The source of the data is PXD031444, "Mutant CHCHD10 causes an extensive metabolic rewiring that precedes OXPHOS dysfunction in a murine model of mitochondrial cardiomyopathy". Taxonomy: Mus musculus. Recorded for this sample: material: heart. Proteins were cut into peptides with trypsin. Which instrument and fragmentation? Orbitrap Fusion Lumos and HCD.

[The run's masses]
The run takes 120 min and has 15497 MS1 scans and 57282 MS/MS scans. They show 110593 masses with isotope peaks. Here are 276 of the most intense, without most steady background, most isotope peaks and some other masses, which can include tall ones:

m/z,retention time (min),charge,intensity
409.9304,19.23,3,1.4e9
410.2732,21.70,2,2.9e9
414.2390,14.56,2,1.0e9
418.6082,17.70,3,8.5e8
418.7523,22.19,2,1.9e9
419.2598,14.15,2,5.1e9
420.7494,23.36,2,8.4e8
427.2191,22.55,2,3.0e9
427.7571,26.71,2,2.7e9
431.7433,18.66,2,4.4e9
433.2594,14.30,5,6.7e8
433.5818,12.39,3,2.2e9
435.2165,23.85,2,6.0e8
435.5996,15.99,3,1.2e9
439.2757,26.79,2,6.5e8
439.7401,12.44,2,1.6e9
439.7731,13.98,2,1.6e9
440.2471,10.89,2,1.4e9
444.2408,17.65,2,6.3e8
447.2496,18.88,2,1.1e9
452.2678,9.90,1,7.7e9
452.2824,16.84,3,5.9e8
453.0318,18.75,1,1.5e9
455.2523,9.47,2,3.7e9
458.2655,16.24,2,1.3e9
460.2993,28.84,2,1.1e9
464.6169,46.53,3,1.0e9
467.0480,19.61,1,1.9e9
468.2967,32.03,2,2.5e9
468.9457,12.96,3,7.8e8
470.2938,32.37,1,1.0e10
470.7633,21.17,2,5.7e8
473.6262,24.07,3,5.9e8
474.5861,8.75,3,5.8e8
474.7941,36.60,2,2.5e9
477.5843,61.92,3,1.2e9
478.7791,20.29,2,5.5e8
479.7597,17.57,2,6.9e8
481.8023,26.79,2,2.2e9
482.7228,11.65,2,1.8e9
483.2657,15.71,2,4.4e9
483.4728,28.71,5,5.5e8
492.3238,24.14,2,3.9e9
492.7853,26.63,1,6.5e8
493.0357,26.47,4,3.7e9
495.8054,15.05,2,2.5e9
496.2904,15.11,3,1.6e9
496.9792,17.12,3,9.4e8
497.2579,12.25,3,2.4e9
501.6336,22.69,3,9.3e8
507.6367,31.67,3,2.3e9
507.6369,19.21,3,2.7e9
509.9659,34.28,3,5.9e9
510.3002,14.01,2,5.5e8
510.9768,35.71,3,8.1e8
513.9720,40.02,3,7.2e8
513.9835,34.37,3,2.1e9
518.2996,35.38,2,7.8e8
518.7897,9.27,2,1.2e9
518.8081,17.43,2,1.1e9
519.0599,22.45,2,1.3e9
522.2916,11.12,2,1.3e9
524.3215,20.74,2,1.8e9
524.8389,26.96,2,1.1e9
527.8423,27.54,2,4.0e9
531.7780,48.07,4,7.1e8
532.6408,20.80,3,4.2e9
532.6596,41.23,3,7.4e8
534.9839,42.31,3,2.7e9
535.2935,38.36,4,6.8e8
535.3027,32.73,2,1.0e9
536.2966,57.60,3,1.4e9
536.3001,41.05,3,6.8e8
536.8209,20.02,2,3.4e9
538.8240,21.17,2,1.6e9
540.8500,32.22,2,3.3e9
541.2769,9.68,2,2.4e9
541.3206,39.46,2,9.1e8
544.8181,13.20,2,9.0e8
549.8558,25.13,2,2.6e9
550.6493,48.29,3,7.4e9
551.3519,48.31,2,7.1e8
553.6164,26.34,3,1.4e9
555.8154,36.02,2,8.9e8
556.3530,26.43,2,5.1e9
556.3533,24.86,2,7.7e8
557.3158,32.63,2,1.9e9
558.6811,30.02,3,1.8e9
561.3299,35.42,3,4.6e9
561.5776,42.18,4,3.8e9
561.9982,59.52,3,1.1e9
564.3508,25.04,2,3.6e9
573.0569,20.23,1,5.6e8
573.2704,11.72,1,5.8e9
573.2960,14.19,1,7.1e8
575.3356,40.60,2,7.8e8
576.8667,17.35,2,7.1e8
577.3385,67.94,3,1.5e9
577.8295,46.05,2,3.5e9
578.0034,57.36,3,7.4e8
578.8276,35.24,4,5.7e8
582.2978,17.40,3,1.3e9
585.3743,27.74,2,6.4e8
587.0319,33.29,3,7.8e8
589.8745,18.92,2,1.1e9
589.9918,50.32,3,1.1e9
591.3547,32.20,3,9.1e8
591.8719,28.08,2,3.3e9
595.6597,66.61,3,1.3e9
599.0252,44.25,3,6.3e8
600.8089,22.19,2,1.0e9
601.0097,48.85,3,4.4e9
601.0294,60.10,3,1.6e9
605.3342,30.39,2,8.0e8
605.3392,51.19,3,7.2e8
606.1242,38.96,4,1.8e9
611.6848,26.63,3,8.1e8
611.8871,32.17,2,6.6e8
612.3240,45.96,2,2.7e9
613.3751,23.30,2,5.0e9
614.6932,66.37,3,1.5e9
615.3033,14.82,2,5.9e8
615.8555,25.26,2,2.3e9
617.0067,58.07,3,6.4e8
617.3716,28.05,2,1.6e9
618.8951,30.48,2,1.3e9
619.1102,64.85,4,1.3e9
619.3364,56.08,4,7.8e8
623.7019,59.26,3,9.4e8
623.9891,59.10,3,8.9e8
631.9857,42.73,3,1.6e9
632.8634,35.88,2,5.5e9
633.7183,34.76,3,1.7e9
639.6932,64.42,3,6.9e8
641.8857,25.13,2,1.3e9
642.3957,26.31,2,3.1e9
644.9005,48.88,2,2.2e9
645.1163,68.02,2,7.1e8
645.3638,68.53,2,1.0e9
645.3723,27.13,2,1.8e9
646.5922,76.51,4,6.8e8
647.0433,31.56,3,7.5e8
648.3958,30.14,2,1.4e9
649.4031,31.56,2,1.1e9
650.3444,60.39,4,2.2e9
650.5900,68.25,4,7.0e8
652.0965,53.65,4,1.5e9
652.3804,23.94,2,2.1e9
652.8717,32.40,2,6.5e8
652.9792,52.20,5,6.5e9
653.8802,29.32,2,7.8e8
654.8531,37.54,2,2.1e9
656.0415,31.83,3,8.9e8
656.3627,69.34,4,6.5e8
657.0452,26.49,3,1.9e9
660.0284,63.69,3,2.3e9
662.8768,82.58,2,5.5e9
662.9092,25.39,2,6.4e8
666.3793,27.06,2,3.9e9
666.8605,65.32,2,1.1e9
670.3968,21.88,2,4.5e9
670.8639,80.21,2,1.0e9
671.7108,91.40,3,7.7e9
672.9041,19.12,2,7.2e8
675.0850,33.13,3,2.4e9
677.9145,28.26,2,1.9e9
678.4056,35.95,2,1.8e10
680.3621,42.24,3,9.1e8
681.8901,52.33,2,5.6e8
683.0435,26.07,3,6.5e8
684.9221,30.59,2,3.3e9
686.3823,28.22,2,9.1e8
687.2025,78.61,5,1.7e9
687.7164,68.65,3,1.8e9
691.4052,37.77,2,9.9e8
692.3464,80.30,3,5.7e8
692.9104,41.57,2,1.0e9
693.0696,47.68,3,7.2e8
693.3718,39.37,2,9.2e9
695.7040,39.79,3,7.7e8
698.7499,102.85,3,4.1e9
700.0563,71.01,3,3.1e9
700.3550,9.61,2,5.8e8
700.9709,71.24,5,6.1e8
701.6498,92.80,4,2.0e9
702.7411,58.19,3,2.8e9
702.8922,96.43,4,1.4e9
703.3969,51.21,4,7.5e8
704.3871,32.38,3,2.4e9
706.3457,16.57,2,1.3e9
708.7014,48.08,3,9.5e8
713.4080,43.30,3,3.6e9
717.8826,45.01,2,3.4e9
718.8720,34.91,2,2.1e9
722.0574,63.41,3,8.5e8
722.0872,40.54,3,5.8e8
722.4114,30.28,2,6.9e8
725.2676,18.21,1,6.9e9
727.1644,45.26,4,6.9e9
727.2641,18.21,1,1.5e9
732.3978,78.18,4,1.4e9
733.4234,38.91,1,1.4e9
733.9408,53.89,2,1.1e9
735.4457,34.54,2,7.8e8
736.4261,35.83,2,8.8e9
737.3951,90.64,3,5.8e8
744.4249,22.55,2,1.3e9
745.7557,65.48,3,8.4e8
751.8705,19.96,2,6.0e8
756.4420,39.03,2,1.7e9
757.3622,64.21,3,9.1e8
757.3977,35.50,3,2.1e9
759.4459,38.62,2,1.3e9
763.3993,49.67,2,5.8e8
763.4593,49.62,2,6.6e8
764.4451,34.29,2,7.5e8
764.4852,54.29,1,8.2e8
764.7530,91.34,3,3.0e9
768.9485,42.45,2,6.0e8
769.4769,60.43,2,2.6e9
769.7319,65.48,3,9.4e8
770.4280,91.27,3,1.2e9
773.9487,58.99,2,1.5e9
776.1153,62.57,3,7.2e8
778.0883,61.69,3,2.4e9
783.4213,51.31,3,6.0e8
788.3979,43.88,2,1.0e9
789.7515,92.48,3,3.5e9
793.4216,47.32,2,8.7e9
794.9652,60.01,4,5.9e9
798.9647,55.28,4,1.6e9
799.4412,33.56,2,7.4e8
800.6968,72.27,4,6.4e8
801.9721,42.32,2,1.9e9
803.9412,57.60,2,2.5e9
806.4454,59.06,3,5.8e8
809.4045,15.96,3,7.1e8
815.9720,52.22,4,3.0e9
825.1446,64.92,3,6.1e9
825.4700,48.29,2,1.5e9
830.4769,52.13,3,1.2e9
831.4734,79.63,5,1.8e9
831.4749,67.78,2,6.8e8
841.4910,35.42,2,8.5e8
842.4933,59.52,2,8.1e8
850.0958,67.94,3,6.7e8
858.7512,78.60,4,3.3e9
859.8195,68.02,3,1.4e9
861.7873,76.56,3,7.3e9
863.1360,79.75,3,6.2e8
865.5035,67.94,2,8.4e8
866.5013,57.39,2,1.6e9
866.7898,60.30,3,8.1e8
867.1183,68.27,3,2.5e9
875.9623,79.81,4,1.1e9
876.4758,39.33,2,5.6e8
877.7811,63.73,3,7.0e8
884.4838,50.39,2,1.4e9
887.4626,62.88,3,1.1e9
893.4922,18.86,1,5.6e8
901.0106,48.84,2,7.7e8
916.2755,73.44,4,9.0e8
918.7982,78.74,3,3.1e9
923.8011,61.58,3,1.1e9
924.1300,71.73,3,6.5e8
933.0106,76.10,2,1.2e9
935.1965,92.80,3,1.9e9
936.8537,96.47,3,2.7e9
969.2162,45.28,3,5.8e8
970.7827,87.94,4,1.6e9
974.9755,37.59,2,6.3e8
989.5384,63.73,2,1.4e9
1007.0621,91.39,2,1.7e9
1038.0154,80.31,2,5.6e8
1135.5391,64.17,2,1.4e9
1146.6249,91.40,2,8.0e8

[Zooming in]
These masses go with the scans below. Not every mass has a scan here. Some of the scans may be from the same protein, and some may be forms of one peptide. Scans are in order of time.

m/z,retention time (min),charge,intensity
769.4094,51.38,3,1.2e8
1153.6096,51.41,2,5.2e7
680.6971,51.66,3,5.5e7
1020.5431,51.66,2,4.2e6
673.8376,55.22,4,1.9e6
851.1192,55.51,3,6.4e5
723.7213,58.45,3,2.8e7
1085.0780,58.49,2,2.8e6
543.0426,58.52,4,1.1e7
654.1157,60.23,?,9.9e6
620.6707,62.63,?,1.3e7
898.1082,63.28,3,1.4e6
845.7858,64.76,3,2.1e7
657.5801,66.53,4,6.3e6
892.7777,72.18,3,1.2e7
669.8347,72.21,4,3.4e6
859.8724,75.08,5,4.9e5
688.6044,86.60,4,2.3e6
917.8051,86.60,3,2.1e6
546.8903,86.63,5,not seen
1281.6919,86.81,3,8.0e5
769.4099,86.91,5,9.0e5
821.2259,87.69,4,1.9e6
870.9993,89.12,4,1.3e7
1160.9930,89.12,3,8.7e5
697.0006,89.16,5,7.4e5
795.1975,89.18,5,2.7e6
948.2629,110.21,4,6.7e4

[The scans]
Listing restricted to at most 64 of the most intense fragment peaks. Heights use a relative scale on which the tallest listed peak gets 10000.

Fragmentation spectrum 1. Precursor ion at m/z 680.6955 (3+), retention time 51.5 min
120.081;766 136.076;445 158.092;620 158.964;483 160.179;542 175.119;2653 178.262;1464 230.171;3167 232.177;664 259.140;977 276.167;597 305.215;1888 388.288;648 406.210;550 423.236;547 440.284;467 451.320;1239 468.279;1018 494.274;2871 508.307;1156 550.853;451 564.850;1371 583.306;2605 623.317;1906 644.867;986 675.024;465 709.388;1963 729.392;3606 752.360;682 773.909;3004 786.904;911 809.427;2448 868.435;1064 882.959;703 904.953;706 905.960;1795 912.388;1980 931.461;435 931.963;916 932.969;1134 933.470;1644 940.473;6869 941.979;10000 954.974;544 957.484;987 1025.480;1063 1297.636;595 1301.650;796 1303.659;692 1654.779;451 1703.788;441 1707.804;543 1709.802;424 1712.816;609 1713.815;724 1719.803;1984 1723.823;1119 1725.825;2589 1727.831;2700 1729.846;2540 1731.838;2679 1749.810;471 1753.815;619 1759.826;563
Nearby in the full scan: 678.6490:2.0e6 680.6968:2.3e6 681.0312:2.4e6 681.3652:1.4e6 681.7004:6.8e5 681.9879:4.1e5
ID: (+304.21)-YDK(+304.21)IC(+57.02)EEAFTR
ID confidence: firm, 99%
Protein: 2-oxoglutarate dehydrogenase complex component E1 (Ogdh, Q60597)
Peak labels: 120.081 F immonium, 136.076 Y immonium, 158.092 y_1-NH3, 175.119 y_1, 259.140 y_2-NH3, 276.167 y_2, 305.215 whole tag, 406.210 y_3-NH3, 423.236 y_3, 440.284 a_1, 468.279 b_1, 494.274 y_4, 508.307 b_3^2, 564.850 b_4^2, 583.306 b_2, 623.317 y_5, 644.867 b_5^2, 675.024 parent-NH3^3, 709.388 b_6^2, 729.392 y_9^2, 752.360 y_6, 773.909 b_7^2, 786.904 y_10^2, 809.427 b_8^2, 882.959 b_9^2, 912.388 y_7, 1025.480 y_8

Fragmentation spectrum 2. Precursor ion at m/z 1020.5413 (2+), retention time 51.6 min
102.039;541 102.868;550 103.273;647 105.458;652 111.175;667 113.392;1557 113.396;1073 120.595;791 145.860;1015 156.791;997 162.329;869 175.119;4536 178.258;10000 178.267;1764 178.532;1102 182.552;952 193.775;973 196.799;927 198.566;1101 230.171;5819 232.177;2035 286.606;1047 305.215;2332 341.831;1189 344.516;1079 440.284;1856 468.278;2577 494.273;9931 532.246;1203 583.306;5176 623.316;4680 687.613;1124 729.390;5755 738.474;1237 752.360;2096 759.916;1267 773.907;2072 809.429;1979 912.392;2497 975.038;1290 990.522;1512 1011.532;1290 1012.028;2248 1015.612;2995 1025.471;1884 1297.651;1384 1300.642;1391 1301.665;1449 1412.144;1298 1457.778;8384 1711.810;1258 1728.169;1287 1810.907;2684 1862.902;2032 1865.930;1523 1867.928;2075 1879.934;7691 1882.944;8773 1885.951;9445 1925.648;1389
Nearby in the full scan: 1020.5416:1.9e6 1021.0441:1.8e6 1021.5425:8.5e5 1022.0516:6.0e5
Same neutral mass as scan 1, at another charge and at about the same time. Shared peaks include scan 1's b_8^2, y_1, y_4, y_5, y_6, y_7, y_8 and y_9^2.
ID: (+304.21)-YDK(+304.21)IC(+57.02)EEAFTR
ID confidence: firm, 99%
Protein: 2-oxoglutarate dehydrogenase complex component E1 (Ogdh, Q60597)
Peak labels: 175.119 y_1, 305.215 whole tag, 440.284 a_1, 468.278 b_1, 494.273 y_4, 583.306 b_2, 623.316 y_5, 729.390 y_9^2, 752.360 y_6, 773.907 b_7^2, 809.429 b_8^2, 912.392 y_7, 1011.532 parent-H2O^2, 1012.028 parent-NH3^2, 1015.612 b_3, 1025.471 y_8, 1457.778 y_9

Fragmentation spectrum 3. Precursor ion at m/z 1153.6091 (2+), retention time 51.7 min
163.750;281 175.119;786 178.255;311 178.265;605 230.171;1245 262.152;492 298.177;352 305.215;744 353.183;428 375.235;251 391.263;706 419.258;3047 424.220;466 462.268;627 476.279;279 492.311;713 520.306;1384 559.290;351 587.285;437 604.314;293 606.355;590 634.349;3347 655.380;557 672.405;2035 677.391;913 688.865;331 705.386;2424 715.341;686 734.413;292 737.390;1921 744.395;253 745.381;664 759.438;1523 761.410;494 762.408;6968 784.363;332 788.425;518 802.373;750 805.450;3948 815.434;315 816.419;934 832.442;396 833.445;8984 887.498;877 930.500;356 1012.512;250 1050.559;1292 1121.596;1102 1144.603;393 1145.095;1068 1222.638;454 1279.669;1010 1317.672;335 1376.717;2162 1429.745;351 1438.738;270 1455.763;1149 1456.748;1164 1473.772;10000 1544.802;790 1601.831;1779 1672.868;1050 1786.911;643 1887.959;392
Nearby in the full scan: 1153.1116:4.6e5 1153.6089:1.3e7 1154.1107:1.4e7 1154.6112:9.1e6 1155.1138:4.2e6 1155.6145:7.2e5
ID: (+304.21)-NTNAGAPPGTAYQSPLSLSR
ID confidence: firm, 99%
Protein: 2-oxoglutarate dehydrogenase complex component E1 (Ogdh, Q60597)
Peak labels: 175.119 y_1, 262.152 y_2, 298.177 int(SPL), 305.215 whole tag, 353.183 int(PPGT), 375.235 y_3, 391.263 a_1, 419.258 b_1, 424.220 int(PPGTA), 462.268 y_4, 492.311 a_2, 520.306 b_2, 587.285 int(PPGTAY), 606.355 a_3, 634.349 b_3, 655.380 y_6-NH3, 672.405 y_6, 677.391 a_4, 688.865 y_13^2, 705.386 b_4, 734.413 a_5, 737.390 y_14^2, 744.395 b_5-H2O, 745.381 b_5-NH3, 759.438 y_7, 762.408 b_5, 805.450 a_6, 815.434 b_6-H2O, 816.419 b_6-NH3, 833.445 b_6, 887.498 y_8, 930.500 b_7, 1050.559 y_9, 1121.596 y_10, 1144.603 parent-H2O^2, 1145.095 parent-NH3^2, 1222.638 y_11, 1279.669 y_12, 1376.717 y_13, 1455.763 y_14-H2O, 1456.748 y_14-NH3, 1473.772 y_14, 1544.802 y_15, 1601.831 y_16, 1672.868 y_17, 1786.911 y_18, 1887.959 y_19

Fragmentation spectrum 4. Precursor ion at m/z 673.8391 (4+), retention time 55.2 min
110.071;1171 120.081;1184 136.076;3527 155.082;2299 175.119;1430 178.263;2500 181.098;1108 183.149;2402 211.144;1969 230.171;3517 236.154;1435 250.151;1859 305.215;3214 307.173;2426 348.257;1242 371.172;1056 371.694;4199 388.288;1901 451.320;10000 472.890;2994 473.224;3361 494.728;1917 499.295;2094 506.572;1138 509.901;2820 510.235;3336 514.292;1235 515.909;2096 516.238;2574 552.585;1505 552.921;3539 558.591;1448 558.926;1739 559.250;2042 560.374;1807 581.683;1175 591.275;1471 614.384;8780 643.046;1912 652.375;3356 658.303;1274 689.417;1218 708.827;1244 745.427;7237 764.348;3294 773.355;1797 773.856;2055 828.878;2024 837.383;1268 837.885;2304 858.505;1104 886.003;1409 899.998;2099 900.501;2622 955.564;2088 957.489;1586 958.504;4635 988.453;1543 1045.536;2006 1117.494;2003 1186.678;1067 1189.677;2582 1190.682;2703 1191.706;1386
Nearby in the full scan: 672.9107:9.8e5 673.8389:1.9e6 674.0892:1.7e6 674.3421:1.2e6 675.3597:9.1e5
ID: (+304.21)-GHNEMDEPM(+15.99)FTQPLMYK(+304.21)
ID confidence: good, 90%
Protein: 2-oxoglutarate dehydrogenase complex component E1 (Ogdh, Q60597)
Peak labels: 110.071 H immonium, 120.081 F immonium, 136.076 Y immonium, 250.151 b_2^2, 305.215 whole tag, 307.173 b_3^2, 371.694 b_4^2, 451.320 y_1, 494.728 b_6^2, 499.295 b_2, 559.250 b_7^2, 614.384 y_2, 745.427 y_3, 858.505 y_4, 955.564 y_5, 988.453 b_6, 1117.494 b_7

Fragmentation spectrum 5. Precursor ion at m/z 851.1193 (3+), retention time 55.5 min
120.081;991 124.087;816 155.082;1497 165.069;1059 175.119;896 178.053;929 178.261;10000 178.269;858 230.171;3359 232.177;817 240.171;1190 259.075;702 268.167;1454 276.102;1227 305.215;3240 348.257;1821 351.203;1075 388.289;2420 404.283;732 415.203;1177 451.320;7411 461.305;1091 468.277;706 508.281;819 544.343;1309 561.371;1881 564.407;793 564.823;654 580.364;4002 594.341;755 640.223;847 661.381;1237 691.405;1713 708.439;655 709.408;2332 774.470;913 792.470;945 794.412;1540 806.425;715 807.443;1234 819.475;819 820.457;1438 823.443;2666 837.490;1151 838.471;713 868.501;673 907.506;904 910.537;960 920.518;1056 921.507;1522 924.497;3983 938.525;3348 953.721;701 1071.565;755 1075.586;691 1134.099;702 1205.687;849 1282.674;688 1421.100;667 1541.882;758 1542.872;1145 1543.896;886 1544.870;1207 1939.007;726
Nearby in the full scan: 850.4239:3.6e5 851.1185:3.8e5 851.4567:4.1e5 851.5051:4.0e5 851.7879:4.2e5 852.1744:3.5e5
ID: QK(+304.21)FETPGIM(+15.99)QFTNEEK(+304.21)
ID confidence: good, 95%
Protein: 2-oxoglutarate dehydrogenase complex component E1 (Ogdh, Q60597)
Peak labels: 120.081 F immonium, 155.082 int(PG), 268.167 int(PGI), 276.102 int(M(+15.99)Q), 305.215 whole tag, 415.203 int(PGIM(+15.99)), 451.320 y_1, 544.343 b_2-NH3, 561.371 b_2, 580.364 y_2, 594.341 b_8-H2O^2, 691.405 b_3-NH3, 708.439 b_3, 709.408 y_3, 806.425 y_4-NH3, 819.475 b_4-H2O, 820.457 b_4-NH3, 823.443 y_4, 837.490 b_4, 910.537 a_5, 920.518 b_5-H2O, 921.507 b_5-NH3, 924.497 y_5, 938.525 b_5, 1071.565 y_6, 1075.586 b_7-NH3, 1205.687 b_8

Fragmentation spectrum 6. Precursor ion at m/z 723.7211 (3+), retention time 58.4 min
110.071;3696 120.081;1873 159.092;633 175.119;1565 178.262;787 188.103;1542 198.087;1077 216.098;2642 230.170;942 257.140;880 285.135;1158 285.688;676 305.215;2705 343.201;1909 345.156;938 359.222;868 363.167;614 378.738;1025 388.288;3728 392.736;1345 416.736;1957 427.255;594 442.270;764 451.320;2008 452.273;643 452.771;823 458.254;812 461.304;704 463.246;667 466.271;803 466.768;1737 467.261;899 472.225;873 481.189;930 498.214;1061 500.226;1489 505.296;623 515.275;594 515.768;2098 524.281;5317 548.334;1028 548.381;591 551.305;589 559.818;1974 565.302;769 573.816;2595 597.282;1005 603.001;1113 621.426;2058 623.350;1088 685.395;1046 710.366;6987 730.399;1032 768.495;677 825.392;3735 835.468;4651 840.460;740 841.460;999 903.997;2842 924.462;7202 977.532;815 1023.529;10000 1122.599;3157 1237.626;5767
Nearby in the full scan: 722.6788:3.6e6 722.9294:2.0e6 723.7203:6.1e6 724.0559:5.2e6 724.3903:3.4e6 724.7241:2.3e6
ID: NTFHK(+304.21)DVVVDLVC(+57.02)YR
ID confidence: firm, 99%
Protein: 2-oxoglutarate dehydrogenase complex component E1 (Ogdh, Q60597)
Peak labels: 110.071 H immonium, 120.081 F immonium, 175.119 y_1, 188.103 a_2, 198.087 b_2-H2O, 216.098 b_2, 257.140 int(FH-CO), 285.135 int(FH), 305.215 whole tag, 345.156 b_3-H2O, 363.167 b_3, 427.255 int(VVDL), 458.254 b_5-NH3^2, 466.768 b_5^2, 481.189 y_3-NH3, 498.214 y_3, 500.226 b_4, 515.275 b_6-H2O^2, 515.768 b_6-NH3^2, 524.281 b_6^2, 548.334 int(K(+304.21)D), 565.302 b_7-NH3^2, 573.816 b_7^2, 597.282 y_4, 603.001 y_12^3, 623.350 b_8^2, 685.395 int(HK(+304.21)D), 710.366 y_5, 730.399 b_10^2, 825.392 y_6, 835.468 y_11^2, 903.997 y_12^2, 924.462 y_7, 977.532 y_13^2, 1023.529 y_8, 1122.599 y_9, 1237.626 y_10

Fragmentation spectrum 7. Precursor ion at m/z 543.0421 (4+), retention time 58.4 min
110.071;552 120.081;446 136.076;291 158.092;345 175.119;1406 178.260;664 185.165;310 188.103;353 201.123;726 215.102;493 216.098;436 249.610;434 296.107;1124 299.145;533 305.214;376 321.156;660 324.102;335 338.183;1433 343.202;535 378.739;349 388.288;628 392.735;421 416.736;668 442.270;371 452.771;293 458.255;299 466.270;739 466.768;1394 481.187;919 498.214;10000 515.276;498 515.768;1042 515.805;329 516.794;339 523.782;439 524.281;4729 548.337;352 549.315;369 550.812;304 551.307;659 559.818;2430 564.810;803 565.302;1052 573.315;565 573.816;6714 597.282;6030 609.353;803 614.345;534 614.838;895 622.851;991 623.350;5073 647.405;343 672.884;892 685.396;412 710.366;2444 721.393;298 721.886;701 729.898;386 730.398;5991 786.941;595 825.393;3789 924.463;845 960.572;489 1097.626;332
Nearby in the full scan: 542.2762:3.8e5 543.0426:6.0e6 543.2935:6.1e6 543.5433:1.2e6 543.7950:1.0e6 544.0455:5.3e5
Same neutral mass as scan 6, at another charge and at about the same time. Recurring here: that scan's b_8^2, b_10^2, y_1, y_3, y_4, y_5, y_6 and y_7.
ID: NTFHK(+304.21)DVVVDLVC(+57.02)YR
ID confidence: firm, 99%
Protein: 2-oxoglutarate dehydrogenase complex component E1 (Ogdh, Q60597)
Peak labels: 110.071 H immonium, 120.081 F immonium, 136.076 Y immonium, 158.092 y_1-NH3, 175.119 y_1, 188.103 a_2, 215.102 int(DV), 216.098 b_2, 249.610 y_3^2, 296.107 int(C(+57.02)Y-CO), 299.145 y_4^2, 305.214 whole tag, 321.156 y_2-NH3, 324.102 int(C(+57.02)Y), 338.183 y_2, 458.255 b_5-NH3^2, 466.768 b_5^2, 481.187 y_3-NH3, 498.214 y_3, 515.276 b_6-H2O^2, 515.768 b_6-NH3^2, 524.281 b_6^2, 548.337 int(K(+304.21)D), 564.810 b_7-H2O^2, 565.302 b_7-NH3^2, 573.816 b_7^2, 597.282 y_4, 614.345 b_8-H2O^2, 614.838 b_8-NH3^2, 623.350 b_8^2, 647.405 int(K(+304.21)DV), 672.884 b_9^2, 685.396 int(HK(+304.21)D), 710.366 y_5, 721.393 b_10-H2O^2, 721.886 b_10-NH3^2, 730.398 b_10^2, 786.941 b_11^2, 825.393 y_6, 924.463 y_7

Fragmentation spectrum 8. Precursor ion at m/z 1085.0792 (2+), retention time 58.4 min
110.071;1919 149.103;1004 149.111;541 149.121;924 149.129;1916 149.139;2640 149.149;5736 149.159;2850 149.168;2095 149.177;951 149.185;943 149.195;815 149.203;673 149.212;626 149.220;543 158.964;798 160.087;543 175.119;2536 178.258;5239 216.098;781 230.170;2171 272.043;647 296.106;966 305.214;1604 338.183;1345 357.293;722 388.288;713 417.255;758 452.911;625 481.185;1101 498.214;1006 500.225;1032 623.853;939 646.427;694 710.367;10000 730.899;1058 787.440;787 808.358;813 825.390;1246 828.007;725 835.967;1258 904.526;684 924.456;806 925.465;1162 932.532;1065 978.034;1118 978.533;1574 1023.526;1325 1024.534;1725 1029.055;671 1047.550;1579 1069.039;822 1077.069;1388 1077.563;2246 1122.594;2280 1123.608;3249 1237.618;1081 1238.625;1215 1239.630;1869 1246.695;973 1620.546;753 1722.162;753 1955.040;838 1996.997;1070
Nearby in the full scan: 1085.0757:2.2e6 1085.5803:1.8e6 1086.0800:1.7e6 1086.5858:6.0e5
Same neutral mass as scan 6, in a different charge state and at about the same time. Recurring here: that scan's y_1, y_3, y_5, y_6, y_7, y_8, y_9 and y_10.
ID: NTFHK(+304.21)DVVVDLVC(+57.02)YR
ID confidence: firm, 99%
Protein: 2-oxoglutarate dehydrogenase complex component E1 (Ogdh, Q60597)
Peak labels: 110.071 H immonium, 175.119 y_1, 216.098 b_2, 305.214 whole tag, 338.183 y_2, 481.185 y_3-NH3, 498.214 y_3, 500.225 b_4, 710.367 y_5, 808.358 y_6-NH3, 825.390 y_6, 904.526 a_5, 924.456 y_7, 932.532 b_5, 1023.526 y_8, 1047.550 b_6, 1122.594 y_9, 1237.618 y_10, 1238.625 y_10+i

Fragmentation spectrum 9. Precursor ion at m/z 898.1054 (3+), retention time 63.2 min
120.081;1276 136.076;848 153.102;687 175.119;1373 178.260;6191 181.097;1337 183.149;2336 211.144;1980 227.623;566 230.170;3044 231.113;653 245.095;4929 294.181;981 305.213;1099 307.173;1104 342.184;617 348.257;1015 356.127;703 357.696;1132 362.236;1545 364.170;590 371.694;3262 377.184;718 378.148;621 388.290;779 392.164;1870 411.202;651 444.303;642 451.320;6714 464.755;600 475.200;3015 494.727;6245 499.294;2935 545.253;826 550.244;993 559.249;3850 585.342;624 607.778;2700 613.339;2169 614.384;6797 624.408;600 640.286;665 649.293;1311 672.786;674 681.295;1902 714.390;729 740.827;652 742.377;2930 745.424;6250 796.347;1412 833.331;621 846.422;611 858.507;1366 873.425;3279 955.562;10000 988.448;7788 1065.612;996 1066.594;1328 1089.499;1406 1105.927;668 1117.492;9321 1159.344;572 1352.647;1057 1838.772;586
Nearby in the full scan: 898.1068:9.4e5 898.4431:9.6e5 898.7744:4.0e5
The same neutral mass as scan 4, in a different charge state, but 8 min later. The peaks in common include scan 4's b_6^2, b_7, b_7^2, y_1, y_2, y_3, y_4 and y_5.
ID: (+304.21)-GHNEMDEPM(+15.99)FTQPLMYK(+304.21)
ID confidence: firm, 99%
Protein: 2-oxoglutarate dehydrogenase complex component E1 (Ogdh, Q60597)
Peak labels: 120.081 F immonium, 136.076 Y immonium, 183.149 int(PL-CO), 211.144 int(PL), 245.095 int(PM(+15.99)), 305.213 whole tag, 307.173 b_3^2, 342.184 int(PLM), 362.236 b_1, 371.694 b_4^2, 377.184 int(FTQ), 392.164 int(PM(+15.99)F), 451.320 y_1, 494.727 b_6^2, 499.294 b_2, 550.244 b_7-H2O^2, 559.249 b_7^2, 585.342 a_3, 607.778 b_8^2, 613.339 b_3, 614.384 y_2, 672.786 b_9-NH3^2, 681.295 b_9^2, 714.390 a_4, 742.377 b_4, 745.424 y_3, 796.347 b_11-H2O^2, 858.507 y_4, 873.425 b_5, 955.562 y_5, 988.448 b_6, 1066.594 y_6-NH3, 1089.499 a_7, 1117.492 b_7

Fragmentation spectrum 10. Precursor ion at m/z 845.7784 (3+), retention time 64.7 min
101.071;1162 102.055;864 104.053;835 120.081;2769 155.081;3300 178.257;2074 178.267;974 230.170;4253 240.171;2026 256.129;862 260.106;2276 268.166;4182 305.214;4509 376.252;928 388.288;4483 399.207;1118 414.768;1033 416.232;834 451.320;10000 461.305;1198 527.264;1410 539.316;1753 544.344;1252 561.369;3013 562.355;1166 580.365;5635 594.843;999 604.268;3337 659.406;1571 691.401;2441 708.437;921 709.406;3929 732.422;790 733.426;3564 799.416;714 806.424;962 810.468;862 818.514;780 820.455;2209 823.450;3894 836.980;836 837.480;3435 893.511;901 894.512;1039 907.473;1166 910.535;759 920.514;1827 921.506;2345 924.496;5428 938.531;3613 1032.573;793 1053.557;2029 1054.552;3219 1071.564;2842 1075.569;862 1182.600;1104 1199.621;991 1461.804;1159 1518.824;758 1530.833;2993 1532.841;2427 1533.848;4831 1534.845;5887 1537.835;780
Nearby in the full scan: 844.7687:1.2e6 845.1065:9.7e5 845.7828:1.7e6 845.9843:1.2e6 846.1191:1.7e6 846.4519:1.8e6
Relative to scan 5, the neutral mass is about 16.02 Da lighter. Recurring here: scan 5's b_4, b_5, y_1, y_2, y_3, y_4, y_5 and y_6.
ID: QK(+304.21)FETPGIMQFTNEEK(+304.21)
ID confidence: good, 90%
Protein: 2-oxoglutarate dehydrogenase complex component E1 (Ogdh, Q60597)
Peak labels: 101.071 a_1, 102.055 E immonium, 104.053 M immonium, 120.081 F immonium, 155.081 int(PG), 256.129 int(TPG), 260.106 int(MQ), 268.166 int(PGI), 305.214 whole tag, 399.207 int(PGIM), 451.320 y_1, 527.264 int(PGIMQ), 544.344 b_2-NH3, 561.369 b_2, 562.355 y_2-H2O, 580.365 y_2, 708.437 b_3, 709.406 y_3, 799.416 y_11^2, 806.424 b_11^2, 810.468 int(K(+304.21)FET), 820.455 b_4-NH3, 823.450 y_4, 837.480 b_4, 907.473 y_5-NH3, 910.535 a_5, 920.514 b_5-H2O, 921.506 b_5-NH3, 924.496 y_5, 938.531 b_5, 1053.557 y_6-H2O, 1071.564 y_6, 1075.569 b_7-NH3, 1182.600 y_7-NH3, 1199.621 y_7

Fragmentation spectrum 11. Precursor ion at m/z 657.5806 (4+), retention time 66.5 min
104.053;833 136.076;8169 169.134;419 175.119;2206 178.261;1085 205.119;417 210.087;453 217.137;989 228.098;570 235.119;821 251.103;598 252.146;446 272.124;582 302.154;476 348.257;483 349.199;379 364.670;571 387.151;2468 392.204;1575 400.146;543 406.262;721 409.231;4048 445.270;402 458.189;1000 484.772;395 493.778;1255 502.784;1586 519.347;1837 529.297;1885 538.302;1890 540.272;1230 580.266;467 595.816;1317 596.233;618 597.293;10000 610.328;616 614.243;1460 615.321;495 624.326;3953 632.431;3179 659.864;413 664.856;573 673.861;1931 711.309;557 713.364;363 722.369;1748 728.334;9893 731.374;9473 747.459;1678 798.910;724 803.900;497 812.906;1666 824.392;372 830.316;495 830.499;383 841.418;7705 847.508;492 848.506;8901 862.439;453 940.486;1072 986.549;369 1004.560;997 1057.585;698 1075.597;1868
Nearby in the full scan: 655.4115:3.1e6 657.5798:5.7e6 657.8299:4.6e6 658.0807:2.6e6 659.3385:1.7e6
ID: (+304.21)-TIIDM(+15.99)SSANGVDYVIMGMPHR
ID confidence: firm, 99%
Protein: 2-oxoglutarate dehydrogenase complex component E1 (Ogdh, Q60597)
Peak labels: 104.053 M immonium, 136.076 Y immonium, 175.119 y_1, 205.119 y_3^2, 235.119 int(PH), 272.124 int(GVD), 302.154 int(IMG), 364.670 y_6^2, 392.204 y_3-NH3, 406.262 b_1, 409.231 y_3, 519.347 b_2, 540.272 y_4, 580.266 y_5-NH3, 597.293 y_5, 632.431 b_3, 711.309 y_6-NH3, 728.334 y_6, 747.459 b_4, 824.392 y_7-NH3, 830.499 b_5-CH4SO, 841.418 y_7, 940.486 y_8, 1004.560 b_7-CH4SO, 1075.597 b_8-CH4SO

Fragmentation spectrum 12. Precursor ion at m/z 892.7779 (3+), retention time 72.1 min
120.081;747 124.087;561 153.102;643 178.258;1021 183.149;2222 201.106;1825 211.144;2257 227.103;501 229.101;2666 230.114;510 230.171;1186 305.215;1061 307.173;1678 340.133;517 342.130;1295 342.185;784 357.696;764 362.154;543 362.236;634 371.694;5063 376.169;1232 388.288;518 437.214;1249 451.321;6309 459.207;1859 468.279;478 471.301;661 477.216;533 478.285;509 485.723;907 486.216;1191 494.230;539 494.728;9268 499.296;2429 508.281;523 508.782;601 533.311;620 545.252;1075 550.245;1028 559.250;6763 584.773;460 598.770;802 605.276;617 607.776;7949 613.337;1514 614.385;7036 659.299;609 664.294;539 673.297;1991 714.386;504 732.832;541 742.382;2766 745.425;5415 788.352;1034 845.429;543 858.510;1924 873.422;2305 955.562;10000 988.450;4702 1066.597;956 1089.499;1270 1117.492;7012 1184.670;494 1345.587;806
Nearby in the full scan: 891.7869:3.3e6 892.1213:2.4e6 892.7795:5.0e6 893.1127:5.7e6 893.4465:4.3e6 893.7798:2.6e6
Against scan 9, the neutral mass is about 15.98 Da lighter. Shared peaks include that scan's b_7, b_7^2, b_8^2, y_1, y_2, y_3, y_4 and y_5. Shifted by that mass, divided by the ion's charge: scan 9's b_9^2 to 673.297.
ID: (+304.21)-GHNEMDEPMFTQPLMYK(+304.21)
ID confidence: firm, 99%
Protein: 2-oxoglutarate dehydrogenase complex component E1 (Ogdh, Q60597)
Peak labels: 120.081 F immonium, 183.149 int(PL-CO), 201.106 int(PM-CO), 211.144 int(PL), 227.103 int(EP), 229.101 int(PM), 230.114 int(TQ), 305.215 whole tag, 307.173 b_3^2, 342.130 int(DEP), 342.185 int(PLM), 362.236 b_1, 371.694 b_4^2, 376.169 int(PMF), 437.214 b_5^2, 451.321 y_1, 471.301 a_2, 477.216 int(PMFT), 478.285 y_5^2, 485.723 b_6-H2O^2, 486.216 b_6-NH3^2, 494.728 b_6^2, 499.296 b_2, 550.245 b_7-H2O^2, 559.250 b_7^2, 598.770 b_8-H2O^2, 605.276 int(PMFTQ), 607.776 b_8^2, 613.337 b_3, 614.385 y_2, 664.294 b_9-H2O^2, 673.297 b_9^2, 714.386 a_4, 742.382 b_4, 745.425 y_3, 788.352 b_11-H2O^2, 845.429 a_5, 858.510 y_4, 873.422 b_5, 955.562 y_5, 988.450 b_6, 1066.597 y_6-NH3, 1089.499 a_7, 1117.492 b_7, 1184.670 y_7, 1345.587 b_9

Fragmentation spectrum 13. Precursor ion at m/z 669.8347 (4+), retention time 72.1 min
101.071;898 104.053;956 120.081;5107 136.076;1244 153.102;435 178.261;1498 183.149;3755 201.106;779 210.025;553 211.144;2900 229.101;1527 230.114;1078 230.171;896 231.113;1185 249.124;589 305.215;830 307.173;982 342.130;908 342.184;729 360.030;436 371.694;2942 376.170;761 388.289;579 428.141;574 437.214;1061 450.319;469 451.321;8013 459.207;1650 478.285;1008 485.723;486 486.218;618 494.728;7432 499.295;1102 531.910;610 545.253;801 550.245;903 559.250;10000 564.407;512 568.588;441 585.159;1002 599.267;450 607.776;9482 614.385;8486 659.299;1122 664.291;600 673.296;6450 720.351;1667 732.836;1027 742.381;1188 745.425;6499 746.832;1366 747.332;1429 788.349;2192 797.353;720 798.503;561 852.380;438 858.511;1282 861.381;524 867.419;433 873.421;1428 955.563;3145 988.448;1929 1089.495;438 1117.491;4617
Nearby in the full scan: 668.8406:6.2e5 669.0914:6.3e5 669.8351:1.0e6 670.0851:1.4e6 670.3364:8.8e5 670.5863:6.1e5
The same neutral mass as scan 12, in a different charge state and at about the same time. Recurring here: that scan's b_8^2, b_9^2, y_1, y_2, y_3, y_4, y_5 and y_5^2.
ID: (+304.21)-GHNEMDEPMFTQPLMYK(+304.21)
ID confidence: firm, 99%
Protein: 2-oxoglutarate dehydrogenase complex component E1 (Ogdh, Q60597)
Peak labels: 101.071 Q immonium, 104.053 M immonium, 120.081 F immonium, 136.076 Y immonium, 183.149 int(PL-CO), 201.106 int(PM-CO), 211.144 int(PL), 229.101 int(PM), 230.114 int(TQ), 231.113 int(FT-H2O), 249.124 int(FT), 305.215 whole tag, 307.173 b_3^2, 342.130 int(DEP), 342.184 int(PLM), 371.694 b_4^2, 376.170 int(PMF), 437.214 b_5^2, 451.321 y_1, 478.285 y_5^2, 485.723 b_6-H2O^2, 486.218 b_6-NH3^2, 494.728 b_6^2, 499.295 b_2, 550.245 b_7-H2O^2, 559.250 b_7^2, 599.267 b_8-NH3^2, 607.776 b_8^2, 614.385 y_2, 664.291 b_9-H2O^2, 673.296 b_9^2, 742.381 b_4, 745.425 y_3, 746.832 b_10^2, 747.332 b_10^2+i, 788.349 b_11-H2O^2, 797.353 b_11^2, 852.380 b_12-H2O^2, 858.511 y_4, 861.381 b_12^2, 873.421 b_5, 955.563 y_5, 988.448 b_6, 1089.495 a_7, 1117.491 b_7

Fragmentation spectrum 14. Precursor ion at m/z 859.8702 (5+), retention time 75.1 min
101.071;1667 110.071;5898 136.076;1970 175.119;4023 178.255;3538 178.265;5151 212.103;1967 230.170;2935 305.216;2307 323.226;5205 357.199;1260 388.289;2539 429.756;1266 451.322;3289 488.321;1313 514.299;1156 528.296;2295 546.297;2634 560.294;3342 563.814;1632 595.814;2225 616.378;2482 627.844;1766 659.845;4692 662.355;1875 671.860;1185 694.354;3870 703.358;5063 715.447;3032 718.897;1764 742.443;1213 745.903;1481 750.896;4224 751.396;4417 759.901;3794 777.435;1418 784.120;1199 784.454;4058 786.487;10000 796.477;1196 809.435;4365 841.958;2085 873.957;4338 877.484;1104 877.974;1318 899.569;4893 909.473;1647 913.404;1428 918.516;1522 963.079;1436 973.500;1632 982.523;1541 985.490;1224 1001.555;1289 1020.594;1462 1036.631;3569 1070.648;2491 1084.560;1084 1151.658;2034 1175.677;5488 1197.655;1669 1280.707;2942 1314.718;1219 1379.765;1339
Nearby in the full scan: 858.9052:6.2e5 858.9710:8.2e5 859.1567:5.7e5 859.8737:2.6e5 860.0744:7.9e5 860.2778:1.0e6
ID: (+304.21)-SSLATM(+15.99)AHAQSLVEAQPNVDK(+304.21)LVEDHLAVQSLIR
ID confidence: firm, 99%
Protein: 2-oxoglutarate dehydrogenase complex component E1 (Ogdh, Q60597)
Peak labels: 101.071 Q immonium, 110.071 H immonium, 175.119 y_1, 212.103 int(PN), 305.216 whole tag, 488.321 y_4, 560.294 b_8^2, 595.814 b_9^2, 616.378 y_5, 659.845 b_10^2, 694.354 b_11-H2O^2, 703.358 b_11^2, 715.447 y_6, 750.896 b_12-H2O^2, 751.396 b_12-H2O^2+i, 759.901 b_12^2, 784.120 y_18^3, 786.487 y_7, 809.435 b_13^2, 873.957 b_14^2, 899.569 y_8, 909.473 b_15^2, 963.079 y_14^2, 973.500 b_16^2, 982.523 b_7, 1020.594 y_15^2, 1036.631 y_9, 1151.658 y_10, 1175.677 y_18^2, 1280.707 y_11, 1379.765 y_12

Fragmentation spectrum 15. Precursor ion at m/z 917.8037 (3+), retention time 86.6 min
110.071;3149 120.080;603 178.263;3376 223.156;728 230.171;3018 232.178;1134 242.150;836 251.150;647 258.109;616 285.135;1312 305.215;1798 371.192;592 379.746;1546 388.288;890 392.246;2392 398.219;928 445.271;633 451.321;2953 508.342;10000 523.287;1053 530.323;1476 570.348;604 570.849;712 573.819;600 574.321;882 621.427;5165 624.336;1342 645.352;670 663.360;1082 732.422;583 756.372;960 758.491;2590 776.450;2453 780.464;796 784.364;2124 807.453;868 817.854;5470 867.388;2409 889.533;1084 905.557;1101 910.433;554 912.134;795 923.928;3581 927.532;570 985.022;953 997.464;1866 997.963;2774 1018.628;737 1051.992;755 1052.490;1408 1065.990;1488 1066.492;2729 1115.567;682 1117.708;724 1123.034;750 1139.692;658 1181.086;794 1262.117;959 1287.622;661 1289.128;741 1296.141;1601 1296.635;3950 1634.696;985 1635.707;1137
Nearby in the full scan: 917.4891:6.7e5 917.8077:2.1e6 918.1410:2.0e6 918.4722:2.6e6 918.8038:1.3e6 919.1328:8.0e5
ID: (+304.21)-SMTC(+57.02)PSTGLEEDVLFHIGK(+304.21) with a sodium ion in place of a proton (+21.982 Da); the site is not settled
ID confidence: good, 90%
Protein: 2-oxoglutarate dehydrogenase complex component E1 (Ogdh, Q60597)
Peak labels: 110.071 H immonium, 120.080 F immonium, 305.215 whole tag, 379.746 y_4^2, 392.246 b_1, 398.219 int(LFH), 451.321 y_1, 508.342 y_2, 523.287 b_2, 621.427 y_3, 624.336 b_3, 756.372 a_4, 758.491 y_4, 784.364 b_4, 905.557 y_5, 912.134 parent-NH3^3, 1018.628 y_6, 1065.990 b_16^2, 1066.492 b_16^2+i, 1117.708 y_7, 1634.696 b_12, 1635.707 b_12+i

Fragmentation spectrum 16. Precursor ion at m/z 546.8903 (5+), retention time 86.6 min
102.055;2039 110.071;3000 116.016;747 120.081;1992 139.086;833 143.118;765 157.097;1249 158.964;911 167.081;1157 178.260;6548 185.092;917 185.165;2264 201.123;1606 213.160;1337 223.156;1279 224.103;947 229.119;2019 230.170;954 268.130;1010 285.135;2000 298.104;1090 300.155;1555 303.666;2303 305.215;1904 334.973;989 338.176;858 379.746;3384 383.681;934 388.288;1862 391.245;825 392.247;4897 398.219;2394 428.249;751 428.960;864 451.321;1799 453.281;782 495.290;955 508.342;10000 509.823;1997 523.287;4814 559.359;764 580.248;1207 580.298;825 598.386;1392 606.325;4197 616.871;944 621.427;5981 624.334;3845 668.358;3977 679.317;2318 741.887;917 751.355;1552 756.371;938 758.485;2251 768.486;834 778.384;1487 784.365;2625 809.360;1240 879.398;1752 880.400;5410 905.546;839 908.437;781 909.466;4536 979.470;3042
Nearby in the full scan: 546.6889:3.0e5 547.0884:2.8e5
ID: (+304.21)-SMTC(+57.02)PSTGLEEDVLFHIGK(+304.21) via the M+1 peak
ID confidence: firm, 99%
Protein: 2-oxoglutarate dehydrogenase complex component E1 (Ogdh, Q60597)
Peak labels: 102.055 E immonium, 110.071 H immonium, 120.081 F immonium, 157.097 int(PS-CO), 167.081 int(PS-H2O), 185.092 int(PS), 185.165 int(VL-CO), 213.160 int(VL), 285.135 int(FH), 300.155 int(GLE), 305.215 whole tag, 379.746 y_4^2, 392.247 b_1, 398.219 int(LFH), 451.321 y_1, 453.281 y_5^2, 495.290 a_2, 508.342 y_2, 509.823 y_6^2, 523.287 b_2, 559.359 y_7^2, 606.325 b_3-H2O, 616.871 y_8^2, 621.427 y_3, 624.334 b_3, 756.371 a_4, 758.485 y_4, 784.365 b_4, 905.546 y_5

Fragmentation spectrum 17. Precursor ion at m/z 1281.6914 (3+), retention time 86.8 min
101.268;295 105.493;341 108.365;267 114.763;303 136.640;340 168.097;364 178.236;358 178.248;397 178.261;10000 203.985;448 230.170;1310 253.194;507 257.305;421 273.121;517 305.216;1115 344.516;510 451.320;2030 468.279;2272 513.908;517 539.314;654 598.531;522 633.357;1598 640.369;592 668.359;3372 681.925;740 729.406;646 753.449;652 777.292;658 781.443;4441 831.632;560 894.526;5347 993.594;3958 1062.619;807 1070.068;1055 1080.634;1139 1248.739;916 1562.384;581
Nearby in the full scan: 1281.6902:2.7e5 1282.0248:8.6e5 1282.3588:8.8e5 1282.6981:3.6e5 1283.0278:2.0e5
ID: (+304.21)-YAELLVSQGVVNQPEYEEEISK(+304.21)YDK(+304.21)
ID confidence: good, 90%
Protein: 2-oxoglutarate dehydrogenase complex component E1 (Ogdh, Q60597)
Peak labels: 273.121 int(SQG), 305.216 whole tag, 451.320 y_1, 468.279 b_1, 539.314 b_2, 640.369 a_3, 668.359 b_3, 729.406 y_3, 753.449 a_4, 777.292 int(PEYEEE), 781.443 b_4, 894.526 b_5, 993.594 b_6, 1062.619 b_7-H2O, 1080.634 b_7, 1248.739 y_5

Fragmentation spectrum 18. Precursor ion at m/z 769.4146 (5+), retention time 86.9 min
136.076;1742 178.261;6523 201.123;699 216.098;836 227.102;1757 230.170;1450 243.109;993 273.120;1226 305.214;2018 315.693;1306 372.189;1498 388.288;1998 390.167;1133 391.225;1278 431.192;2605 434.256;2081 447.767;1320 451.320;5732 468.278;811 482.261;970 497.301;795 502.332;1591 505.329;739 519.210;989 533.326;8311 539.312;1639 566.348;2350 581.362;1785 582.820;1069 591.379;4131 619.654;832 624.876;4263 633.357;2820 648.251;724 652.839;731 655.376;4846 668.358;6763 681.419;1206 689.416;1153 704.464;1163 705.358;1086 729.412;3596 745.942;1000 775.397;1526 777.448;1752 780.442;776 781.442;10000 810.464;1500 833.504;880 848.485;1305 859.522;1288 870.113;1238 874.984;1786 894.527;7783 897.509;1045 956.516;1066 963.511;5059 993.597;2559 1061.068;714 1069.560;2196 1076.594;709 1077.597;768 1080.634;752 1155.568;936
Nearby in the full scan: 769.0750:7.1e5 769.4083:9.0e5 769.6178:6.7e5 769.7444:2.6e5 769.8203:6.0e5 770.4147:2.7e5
Same neutral mass as scan 17, at another charge and at about the same time. Shared peaks include that scan's b_2, b_3, b_4, b_5, b_6, b_7, y_1 and y_3.
ID: (+304.21)-YAELLVSQGVVNQPEYEEEISK(+304.21)YDK(+304.21)
ID confidence: firm, 99%
Protein: 2-oxoglutarate dehydrogenase complex component E1 (Ogdh, Q60597)
Peak labels: 136.076 Y immonium, 201.123 int(IS), 216.098 int(SQ), 227.102 int(PE), 243.109 int(NQ), 273.120 int(SQG), 305.214 whole tag, 372.189 int(VSQG), 390.167 int(PEY), 451.320 y_1, 468.278 b_1, 519.210 int(PEYE), 539.312 b_2, 566.348 y_2, 581.362 y_4^2, 624.876 y_5^2, 648.251 int(PEYEE), 668.358 b_3, 681.419 y_6^2, 729.412 y_3, 745.942 y_7^2, 781.442 b_4, 810.464 y_8^2, 874.984 y_9^2, 894.527 b_5, 956.516 y_10^2, 993.597 b_6, 1069.560 y_12^2, 1080.634 b_7
Looks chimeric with: (+304.21)-EVPFADLSNMEIGM(+15.99)K(+304.21), 3+, precursor 769.08. Ions: 533.326 b_2, 655.376 y_3, 777.448 b_4, 848.485 b_5, 897.509 y_5, 963.511 b_6, 1076.594 b_7

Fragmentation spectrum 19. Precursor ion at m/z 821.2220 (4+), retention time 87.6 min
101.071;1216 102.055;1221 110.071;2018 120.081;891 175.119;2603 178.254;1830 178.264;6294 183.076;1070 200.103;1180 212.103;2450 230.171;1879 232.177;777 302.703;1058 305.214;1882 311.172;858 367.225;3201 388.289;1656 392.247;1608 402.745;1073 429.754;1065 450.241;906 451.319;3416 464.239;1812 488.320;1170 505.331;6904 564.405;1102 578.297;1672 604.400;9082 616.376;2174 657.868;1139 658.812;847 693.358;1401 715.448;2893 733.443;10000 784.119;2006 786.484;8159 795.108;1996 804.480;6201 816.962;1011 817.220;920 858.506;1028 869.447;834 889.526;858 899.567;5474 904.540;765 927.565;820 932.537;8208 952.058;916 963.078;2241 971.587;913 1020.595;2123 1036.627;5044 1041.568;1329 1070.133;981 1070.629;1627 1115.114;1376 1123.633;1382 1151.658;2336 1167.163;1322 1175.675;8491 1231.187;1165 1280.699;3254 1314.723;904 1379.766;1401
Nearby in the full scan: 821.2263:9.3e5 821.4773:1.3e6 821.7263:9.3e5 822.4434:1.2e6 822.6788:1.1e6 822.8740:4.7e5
Compared with scan 14, the neutral mass is about 1013.46 Da lighter. The peaks in common include scan 14's y_9, y_10, y_11, y_12, y_14^2, y_15^2, y_18^2 and y_18^3.
ID: (+304.21)-SLVEAQPNVDK(+304.21)LVEDHLAVQSLIR
ID confidence: firm, 99%
Protein: 2-oxoglutarate dehydrogenase complex component E1 (Ogdh, Q60597)
Peak labels: 101.071 Q immonium, 102.055 E immonium, 110.071 H immonium, 175.119 y_1, 200.103 int(AQ), 212.103 int(PN), 305.214 whole tag, 311.172 int(PNV), 392.247 b_1, 488.320 y_4, 505.331 b_2, 604.400 b_3, 616.376 y_5, 715.448 y_6, 733.443 b_4, 784.119 y_18^3, 786.484 y_7, 795.108 b_16^3, 804.480 b_5, 816.962 parent-NH3^4, 817.220 parent-NH3^4+i, 858.506 int(PNVDK(+304.21)), 899.567 y_8, 904.540 a_6, 932.537 b_6, 952.058 b_12^2, 963.078 y_14^2, 971.587 int(PNVDK(+304.21)L), 1020.595 y_15^2, 1036.627 y_9, 1070.133 y_16^2, 1070.629 y_16^2+i, 1115.114 b_15-NH3^2, 1123.633 b_15^2, 1151.658 y_10, 1167.163 y_18-NH3^2, 1175.675 y_18^2, 1231.187 y_19-NH3^2, 1280.699 y_11, 1379.766 y_12

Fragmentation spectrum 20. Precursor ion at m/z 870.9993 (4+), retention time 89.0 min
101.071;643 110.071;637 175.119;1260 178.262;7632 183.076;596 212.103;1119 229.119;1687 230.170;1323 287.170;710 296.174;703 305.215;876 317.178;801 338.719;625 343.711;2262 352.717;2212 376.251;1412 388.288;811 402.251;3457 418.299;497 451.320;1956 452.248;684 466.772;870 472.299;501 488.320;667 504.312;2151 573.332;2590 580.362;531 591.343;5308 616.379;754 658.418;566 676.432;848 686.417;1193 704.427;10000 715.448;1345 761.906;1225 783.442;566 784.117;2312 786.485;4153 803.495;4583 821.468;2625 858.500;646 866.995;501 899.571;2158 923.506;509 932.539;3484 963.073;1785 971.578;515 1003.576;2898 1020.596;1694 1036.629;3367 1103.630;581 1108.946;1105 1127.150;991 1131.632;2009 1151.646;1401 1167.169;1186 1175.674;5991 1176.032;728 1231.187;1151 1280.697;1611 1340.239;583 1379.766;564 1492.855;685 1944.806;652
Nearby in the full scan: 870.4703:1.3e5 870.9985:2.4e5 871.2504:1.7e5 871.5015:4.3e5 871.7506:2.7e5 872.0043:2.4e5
Compared with scan 19, the neutral mass is about 199.11 Da heavier. The peaks in common include that scan's y_9, y_10, y_11, y_12, y_14^2, y_15^2, y_18^2 and y_18^3. Shifted by that mass: scan 19's b_1 to 591.343 (b_3 here), b_2 to 704.427 (b_4 here), b_3 to 803.495 (b_5 here), b_4 to 932.539 (b_6 here), b_5 to 1003.576 (b_7 here).
ID: (+304.21)-AQSLVEAQPNVDK(+304.21)LVEDHLAVQSLIR
ID confidence: firm, 99%
Protein: 2-oxoglutarate dehydrogenase complex component E1 (Ogdh, Q60597)
Peak labels: 101.071 Q immonium, 110.071 H immonium, 175.119 y_1, 212.103 int(PN), 229.119 int(VE), 305.215 whole tag, 376.251 b_1, 488.320 y_4, 504.312 b_2, 573.332 b_3-H2O, 591.343 b_3, 616.379 y_5, 676.432 a_4, 686.417 b_4-H2O, 704.427 b_4, 715.448 y_6, 784.117 y_18^3, 786.485 y_7, 803.495 b_5, 858.500 int(PNVDK(+304.21)), 899.571 y_8, 932.539 b_6, 963.073 y_14^2, 1003.576 b_7, 1020.596 y_15^2, 1036.629 y_9, 1127.150 y_17^2, 1131.632 b_8, 1151.646 y_10, 1167.169 y_18-NH3^2, 1175.674 y_18^2, 1231.187 y_19-NH3^2, 1280.697 y_11, 1379.766 y_12, 1492.855 y_13

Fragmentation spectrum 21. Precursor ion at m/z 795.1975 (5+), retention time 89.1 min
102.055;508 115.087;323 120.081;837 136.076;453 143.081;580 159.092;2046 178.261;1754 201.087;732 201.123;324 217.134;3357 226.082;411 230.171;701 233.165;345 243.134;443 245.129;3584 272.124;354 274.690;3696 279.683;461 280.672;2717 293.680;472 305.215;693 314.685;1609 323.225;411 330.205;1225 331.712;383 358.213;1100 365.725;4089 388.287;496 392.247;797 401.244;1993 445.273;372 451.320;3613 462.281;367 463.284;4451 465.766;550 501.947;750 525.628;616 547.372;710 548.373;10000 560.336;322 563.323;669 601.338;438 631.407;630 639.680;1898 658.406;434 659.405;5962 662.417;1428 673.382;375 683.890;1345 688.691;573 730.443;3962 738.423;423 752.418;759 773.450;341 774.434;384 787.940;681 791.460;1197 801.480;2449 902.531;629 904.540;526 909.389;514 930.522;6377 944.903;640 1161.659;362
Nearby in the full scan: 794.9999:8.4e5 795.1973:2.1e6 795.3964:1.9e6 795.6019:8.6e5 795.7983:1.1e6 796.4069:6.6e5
ID: (+304.21)-SAPVAAEPFLSGTSSNYVEEM(+15.99)YC(+57.02)AWLENPK(+304.21)
ID confidence: fair, 80%
Other candidates: (+304.21)-SAPVAAEP(+15.99)FLSGTSSNYVEEMYC(+57.02)AWLENPK(+304.21) [speculative, 5%]
Same sequence; the site is what is uncertain.
Protein: 2-oxoglutarate dehydrogenase complex component E1 (Ogdh, Q60597)
Peak labels, assuming the first: 102.055 E immonium, 115.087 int(AA-CO), 120.081 F immonium, 136.076 Y immonium, 143.081 int(AA), 159.092 W immonium, 201.087 int(AE), 201.123 int(LS), 217.134 int(PF-CO), 243.134 int(LE), 245.129 int(PF), 272.124 int(AAE), 274.690 y_2^2, 305.215 whole tag, 331.712 y_3^2, 358.213 int(PFL), 392.247 b_1, 445.273 b_2-H2O, 451.320 y_1, 463.284 b_2, 548.373 y_2, 560.336 b_3, 631.407 a_4, 659.405 b_4, 662.417 y_3, 730.443 b_5, 773.450 y_4-H2O, 774.434 y_4-NH3, 791.460 y_4, 801.480 b_6, 902.531 a_7, 904.540 y_5, 930.522 b_7, 1161.659 y_7

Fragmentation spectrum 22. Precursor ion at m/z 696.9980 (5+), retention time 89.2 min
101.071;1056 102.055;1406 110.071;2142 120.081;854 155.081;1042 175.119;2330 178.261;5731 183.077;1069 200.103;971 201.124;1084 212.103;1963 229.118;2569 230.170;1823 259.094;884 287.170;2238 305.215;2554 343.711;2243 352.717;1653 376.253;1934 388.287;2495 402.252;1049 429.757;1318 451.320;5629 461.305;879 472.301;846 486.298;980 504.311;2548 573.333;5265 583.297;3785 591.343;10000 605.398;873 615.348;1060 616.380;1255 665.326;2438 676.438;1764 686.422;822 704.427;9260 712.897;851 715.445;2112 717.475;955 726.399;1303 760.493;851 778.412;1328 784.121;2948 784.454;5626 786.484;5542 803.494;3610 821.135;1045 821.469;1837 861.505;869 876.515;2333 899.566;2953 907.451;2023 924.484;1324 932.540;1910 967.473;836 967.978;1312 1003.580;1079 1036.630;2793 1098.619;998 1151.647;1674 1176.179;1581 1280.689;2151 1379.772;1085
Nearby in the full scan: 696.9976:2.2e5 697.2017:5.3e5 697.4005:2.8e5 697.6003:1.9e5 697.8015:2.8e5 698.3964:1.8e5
The same neutral mass as scan 20, in a different charge state and at about the same time. Recurring here: scan 20's y_6, y_7, y_8, y_9, y_10, y_11, y_12 and y_18^3.
ID: (+304.21)-AQSLVEAQPNVDK(+304.21)LVEDHLAVQSLIR
ID confidence: firm, 99%
Protein: 2-oxoglutarate dehydrogenase complex component E1 (Ogdh, Q60597)
Peak labels: 101.071 Q immonium, 102.055 E immonium, 110.071 H immonium, 175.119 y_1, 200.103 int(AQ), 201.124 int(SL), 212.103 int(PN), 229.118 int(VE), 305.215 whole tag, 376.253 b_1, 486.298 b_2-H2O, 504.311 b_2, 573.333 b_3-H2O, 591.343 b_3, 616.380 y_5, 686.422 b_4-H2O, 704.427 b_4, 715.445 y_6, 760.493 int(VDK(+304.21)L), 784.121 y_18^3, 784.454 y_18^3+i, 786.484 y_7, 803.494 b_5, 899.566 y_8, 932.540 b_6, 1003.580 b_7, 1036.630 y_9, 1151.647 y_10, 1280.689 y_11, 1379.772 y_12

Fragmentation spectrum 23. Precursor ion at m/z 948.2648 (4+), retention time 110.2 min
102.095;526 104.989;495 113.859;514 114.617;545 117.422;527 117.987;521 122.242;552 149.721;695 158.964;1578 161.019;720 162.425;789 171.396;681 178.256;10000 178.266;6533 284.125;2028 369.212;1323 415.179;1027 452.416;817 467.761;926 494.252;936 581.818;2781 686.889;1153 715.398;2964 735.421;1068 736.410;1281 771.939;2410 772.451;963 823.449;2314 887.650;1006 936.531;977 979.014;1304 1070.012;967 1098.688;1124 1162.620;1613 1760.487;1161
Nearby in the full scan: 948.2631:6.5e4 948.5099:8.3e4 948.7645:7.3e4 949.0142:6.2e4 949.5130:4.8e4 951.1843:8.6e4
ID: (+304.21)-GHHVAQLDPLGILDADLDSSVPADIISSTD(-18.01)K(+304.21)
ID confidence: speculative, 15%
Other candidates: (+304.21)-GHHVAQLDPLGILDADLDSSVPADIISST(-18.01)DK(+304.21) [speculative, 15%]; (+304.21)-GHHVAQLDPLGILDADLDSSVPADIISS(-18.01)TDK(+304.21) [speculative, 5%]
Same sequence; the site is what is uncertain.
Protein: 2-oxoglutarate dehydrogenase complex component E1 (Ogdh, Q60597), if the peptide is right
Peak labels, assuming the first: 284.125 int(PAD), 415.179 int(LDAD), 467.761 b_6^2, 581.818 b_8^2, 686.889 b_10^2, 715.398 b_11^2, 735.421 b_4, 736.410 y_4, 771.939 b_12^2, 823.449 y_5, 936.531 y_6, 979.014 b_16^2, 1162.620 b_8

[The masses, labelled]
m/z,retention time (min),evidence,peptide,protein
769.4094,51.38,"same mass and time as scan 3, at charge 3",(+304.21)-NTNAGAPPGTAYQSPLSLSR,Ogdh
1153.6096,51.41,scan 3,(+304.21)-NTNAGAPPGTAYQSPLSLSR,Ogdh
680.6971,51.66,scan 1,(+304.21)-YDK(+304.21)IC(+57.02)EEAFTR,Ogdh
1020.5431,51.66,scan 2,(+304.21)-YDK(+304.21)IC(+57.02)EEAFTR,Ogdh
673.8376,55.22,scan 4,(+304.21)-GHNEMDEPM(+15.99)FTQPLMYK(+304.21),Ogdh
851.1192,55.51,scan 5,QK(+304.21)FETPGIM(+15.99)QFTNEEK(+304.21),Ogdh
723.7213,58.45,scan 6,NTFHK(+304.21)DVVVDLVC(+57.02)YR,Ogdh
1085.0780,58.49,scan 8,NTFHK(+304.21)DVVVDLVC(+57.02)YR,Ogdh
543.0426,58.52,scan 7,NTFHK(+304.21)DVVVDLVC(+57.02)YR,Ogdh
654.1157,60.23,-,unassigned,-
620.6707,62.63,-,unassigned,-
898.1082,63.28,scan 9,(+304.21)-GHNEMDEPM(+15.99)FTQPLMYK(+304.21),Ogdh
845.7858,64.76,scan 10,QK(+304.21)FETPGIMQFTNEEK(+304.21),Ogdh
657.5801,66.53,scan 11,(+304.21)-TIIDM(+15.99)SSANGVDYVIMGMPHR,Ogdh
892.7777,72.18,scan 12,(+304.21)-GHNEMDEPMFTQPLMYK(+304.21),Ogdh
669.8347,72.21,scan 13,(+304.21)-GHNEMDEPMFTQPLMYK(+304.21),Ogdh
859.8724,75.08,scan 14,(+304.21)-SSLATM(+15.99)AHAQSLVEAQPNVDK(+304.21)LVEDHLAVQSLIR,Ogdh
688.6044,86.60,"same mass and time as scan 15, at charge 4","(+304.21)-SMTC(+57.02)PSTGLEEDVLFHIGK(+304.21) plus a sodium ion in place of a proton (+21.982 Da), site not determined",Ogdh
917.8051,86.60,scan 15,"(+304.21)-SMTC(+57.02)PSTGLEEDVLFHIGK(+304.21) plus a sodium ion in place of a proton (+21.982 Da), site not determined",Ogdh
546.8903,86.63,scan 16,(+304.21)-SMTC(+57.02)PSTGLEEDVLFHIGK(+304.21) via the M+1 peak,Ogdh
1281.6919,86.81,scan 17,(+304.21)-YAELLVSQGVVNQPEYEEEISK(+304.21)YDK(+304.21),Ogdh
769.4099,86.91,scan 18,(+304.21)-YAELLVSQGVVNQPEYEEEISK(+304.21)YDK(+304.21),Ogdh
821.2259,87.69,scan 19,(+304.21)-SLVEAQPNVDK(+304.21)LVEDHLAVQSLIR,Ogdh
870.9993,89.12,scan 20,(+304.21)-AQSLVEAQPNVDK(+304.21)LVEDHLAVQSLIR,Ogdh
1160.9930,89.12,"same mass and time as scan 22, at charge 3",(+304.21)-AQSLVEAQPNVDK(+304.21)LVEDHLAVQSLIR,Ogdh
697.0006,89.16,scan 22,(+304.21)-AQSLVEAQPNVDK(+304.21)LVEDHLAVQSLIR,Ogdh
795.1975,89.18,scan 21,(+304.21)-SAPVAAEPFLSGTSSNYVEEM(+15.99)YC(+57.02)AWLENPK(+304.21) (site uncertain),Ogdh
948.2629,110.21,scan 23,(+304.21)-GHHVAQLDPLGILDADLDSSVPADIISSTD(-18.01)K(+304.21) (only a guess),"Ogdh, if the peptide is right"

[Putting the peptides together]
- Scans 1, 2, 3, 4, 5, 6, 7, 8, 9, 10, 11, 12, 13, 14, 15, 16, 17, 18, 19, 20, 21 and 22: 12 peptides of 2-oxoglutarate dehydrogenase complex component E1 (Ogdh, Q60597). These scans cover residues 41-70, 82-135, 236-251, 292-312, 495-509, 512-528, 540-572 and 601-619 of its 1023 residues. Scan 23 may belong here too.